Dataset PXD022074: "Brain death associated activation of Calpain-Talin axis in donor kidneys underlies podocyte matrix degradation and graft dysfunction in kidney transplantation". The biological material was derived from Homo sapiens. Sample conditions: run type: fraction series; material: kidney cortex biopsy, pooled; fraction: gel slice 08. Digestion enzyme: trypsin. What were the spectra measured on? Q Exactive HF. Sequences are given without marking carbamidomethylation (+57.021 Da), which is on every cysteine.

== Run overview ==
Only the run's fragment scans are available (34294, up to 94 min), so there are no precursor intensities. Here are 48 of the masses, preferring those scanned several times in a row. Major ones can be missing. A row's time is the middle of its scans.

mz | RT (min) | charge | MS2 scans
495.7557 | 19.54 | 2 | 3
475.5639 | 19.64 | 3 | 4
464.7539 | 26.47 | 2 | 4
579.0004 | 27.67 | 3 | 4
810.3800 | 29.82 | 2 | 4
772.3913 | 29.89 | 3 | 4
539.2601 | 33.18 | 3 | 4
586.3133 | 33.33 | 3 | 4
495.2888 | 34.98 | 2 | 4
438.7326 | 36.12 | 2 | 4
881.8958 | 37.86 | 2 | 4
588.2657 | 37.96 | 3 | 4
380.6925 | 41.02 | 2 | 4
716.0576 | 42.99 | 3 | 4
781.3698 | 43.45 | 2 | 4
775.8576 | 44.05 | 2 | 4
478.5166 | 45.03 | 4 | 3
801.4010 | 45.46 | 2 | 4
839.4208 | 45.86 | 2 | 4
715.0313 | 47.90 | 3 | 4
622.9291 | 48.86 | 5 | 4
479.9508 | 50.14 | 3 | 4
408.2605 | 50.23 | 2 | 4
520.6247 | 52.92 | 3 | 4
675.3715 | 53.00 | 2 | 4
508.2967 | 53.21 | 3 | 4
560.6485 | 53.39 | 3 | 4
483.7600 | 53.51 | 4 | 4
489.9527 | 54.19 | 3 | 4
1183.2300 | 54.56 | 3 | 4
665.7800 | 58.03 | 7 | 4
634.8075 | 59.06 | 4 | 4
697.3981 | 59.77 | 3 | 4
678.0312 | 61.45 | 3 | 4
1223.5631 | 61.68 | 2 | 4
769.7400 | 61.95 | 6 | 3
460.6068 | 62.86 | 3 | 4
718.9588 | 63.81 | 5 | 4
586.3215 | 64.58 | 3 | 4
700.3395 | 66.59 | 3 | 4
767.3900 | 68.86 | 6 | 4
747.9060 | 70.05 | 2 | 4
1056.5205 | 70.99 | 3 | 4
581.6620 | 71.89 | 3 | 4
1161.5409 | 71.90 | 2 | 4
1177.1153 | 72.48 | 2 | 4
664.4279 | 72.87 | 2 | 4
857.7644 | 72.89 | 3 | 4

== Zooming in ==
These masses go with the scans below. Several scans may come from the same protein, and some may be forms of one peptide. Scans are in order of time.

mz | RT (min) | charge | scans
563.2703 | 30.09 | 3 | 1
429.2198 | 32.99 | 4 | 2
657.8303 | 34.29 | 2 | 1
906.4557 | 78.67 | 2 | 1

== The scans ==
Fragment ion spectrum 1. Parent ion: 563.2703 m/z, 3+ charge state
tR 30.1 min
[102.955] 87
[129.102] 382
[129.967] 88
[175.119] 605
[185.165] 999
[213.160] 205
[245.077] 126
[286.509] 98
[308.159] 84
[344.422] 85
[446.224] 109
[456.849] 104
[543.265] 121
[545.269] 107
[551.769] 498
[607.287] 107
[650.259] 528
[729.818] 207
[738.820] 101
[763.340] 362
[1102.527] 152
Peptide call: IVEDEPNKICEADR
Certainty: probable, 90%
Fragment annotation: y1 (175.119), a2 (185.165), b2 (213.160), int. ED (245.077), y7²⁺ (446.224), y9-NH3²⁺ (543.265), y9²⁺ (551.769), y10-H2O²⁺ (607.287), y5 (650.259), y12-NH3²⁺ (729.818), y6 (763.340), y9 (1102.527)

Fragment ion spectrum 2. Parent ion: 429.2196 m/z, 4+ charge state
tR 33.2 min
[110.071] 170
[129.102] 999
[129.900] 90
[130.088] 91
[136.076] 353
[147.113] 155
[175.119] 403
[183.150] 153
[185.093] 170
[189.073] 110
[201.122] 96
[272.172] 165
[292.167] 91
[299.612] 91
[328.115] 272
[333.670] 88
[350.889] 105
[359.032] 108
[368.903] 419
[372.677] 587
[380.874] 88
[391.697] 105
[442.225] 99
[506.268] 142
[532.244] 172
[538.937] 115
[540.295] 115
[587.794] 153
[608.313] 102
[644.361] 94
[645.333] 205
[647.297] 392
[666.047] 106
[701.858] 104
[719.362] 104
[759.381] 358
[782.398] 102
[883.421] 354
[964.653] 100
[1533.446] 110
Peptide call: VPDDIYKTHLENNR
Certainty: secure, 99%
Fragment annotation: imm(H) (110.071), imm(Y) (136.076), y1 (175.119), int. PDD (328.115), y6²⁺ (391.697), y7²⁺ (442.225), y8²⁺ (506.268), y4 (532.244), y13³⁺ (538.937), y9²⁺ (587.794), y5 (645.333), y11²⁺ (701.858), y12²⁺ (759.381), y6 (782.398), y7 (883.421)

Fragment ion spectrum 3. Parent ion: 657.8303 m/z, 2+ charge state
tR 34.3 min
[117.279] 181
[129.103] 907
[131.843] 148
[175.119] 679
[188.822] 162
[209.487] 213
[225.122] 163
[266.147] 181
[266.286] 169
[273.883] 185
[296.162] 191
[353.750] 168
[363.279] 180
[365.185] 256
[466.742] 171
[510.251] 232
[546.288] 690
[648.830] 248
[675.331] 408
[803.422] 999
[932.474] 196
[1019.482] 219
Peptide call: (pyro)-QIASEKEEIER
Certainty: secure, 99%
Fragment annotation: y1 (175.119), b2 (225.122), b3 (296.162), b4-H2O (365.185), y7²⁺ (466.742), y8²⁺ (510.251), y4 (546.288), parent-H2O²⁺ (648.830), y5 (675.331), y6 (803.422), y7 (932.474), y8 (1019.482)

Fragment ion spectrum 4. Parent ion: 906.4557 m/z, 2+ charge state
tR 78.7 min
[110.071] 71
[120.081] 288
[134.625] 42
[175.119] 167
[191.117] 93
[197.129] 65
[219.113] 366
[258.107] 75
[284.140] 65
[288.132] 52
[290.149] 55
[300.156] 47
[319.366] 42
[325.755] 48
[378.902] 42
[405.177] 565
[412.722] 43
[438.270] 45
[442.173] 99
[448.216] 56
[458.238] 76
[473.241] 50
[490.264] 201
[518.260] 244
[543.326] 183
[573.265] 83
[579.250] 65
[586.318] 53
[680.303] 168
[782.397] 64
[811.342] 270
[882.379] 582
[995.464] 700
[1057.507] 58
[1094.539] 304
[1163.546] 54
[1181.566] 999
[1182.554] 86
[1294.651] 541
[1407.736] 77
Peptide call: FAADIISVLAMTMSGER
Certainty: secure, 99%
Fragment annotation: imm(F) (120.081), y1 (175.119), a2 (191.117), b2 (219.113), int. AAD (258.107), b3 (290.149), int. ADI (300.156), b4 (405.177), y4 (448.216), a5 (490.264), b5 (518.260), y5 (579.250), y6 (680.303), y7 (811.342), y8 (882.379), y9 (995.464), y10 (1094.539), y11-H2O (1163.546), y11 (1181.566), y12 (1294.651), y13 (1407.736)

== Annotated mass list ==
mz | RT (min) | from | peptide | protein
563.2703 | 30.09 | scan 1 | IVEDEPNKICEADR | CSE1L
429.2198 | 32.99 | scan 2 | VPDDIYKTHLENNR | PSMD2
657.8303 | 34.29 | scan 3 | (pyro)-QIASEKEEIER | RALBP1
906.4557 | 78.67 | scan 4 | FAADIISVLAMTMSGER | PSMD2

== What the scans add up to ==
- Scans 2 and 4: 2 peptides of 26S proteasome non-ATPase regulatory subunit 2 (PSMD2, Q13200). These scans cover residues 121-137 and 344-357 of its 908 residues.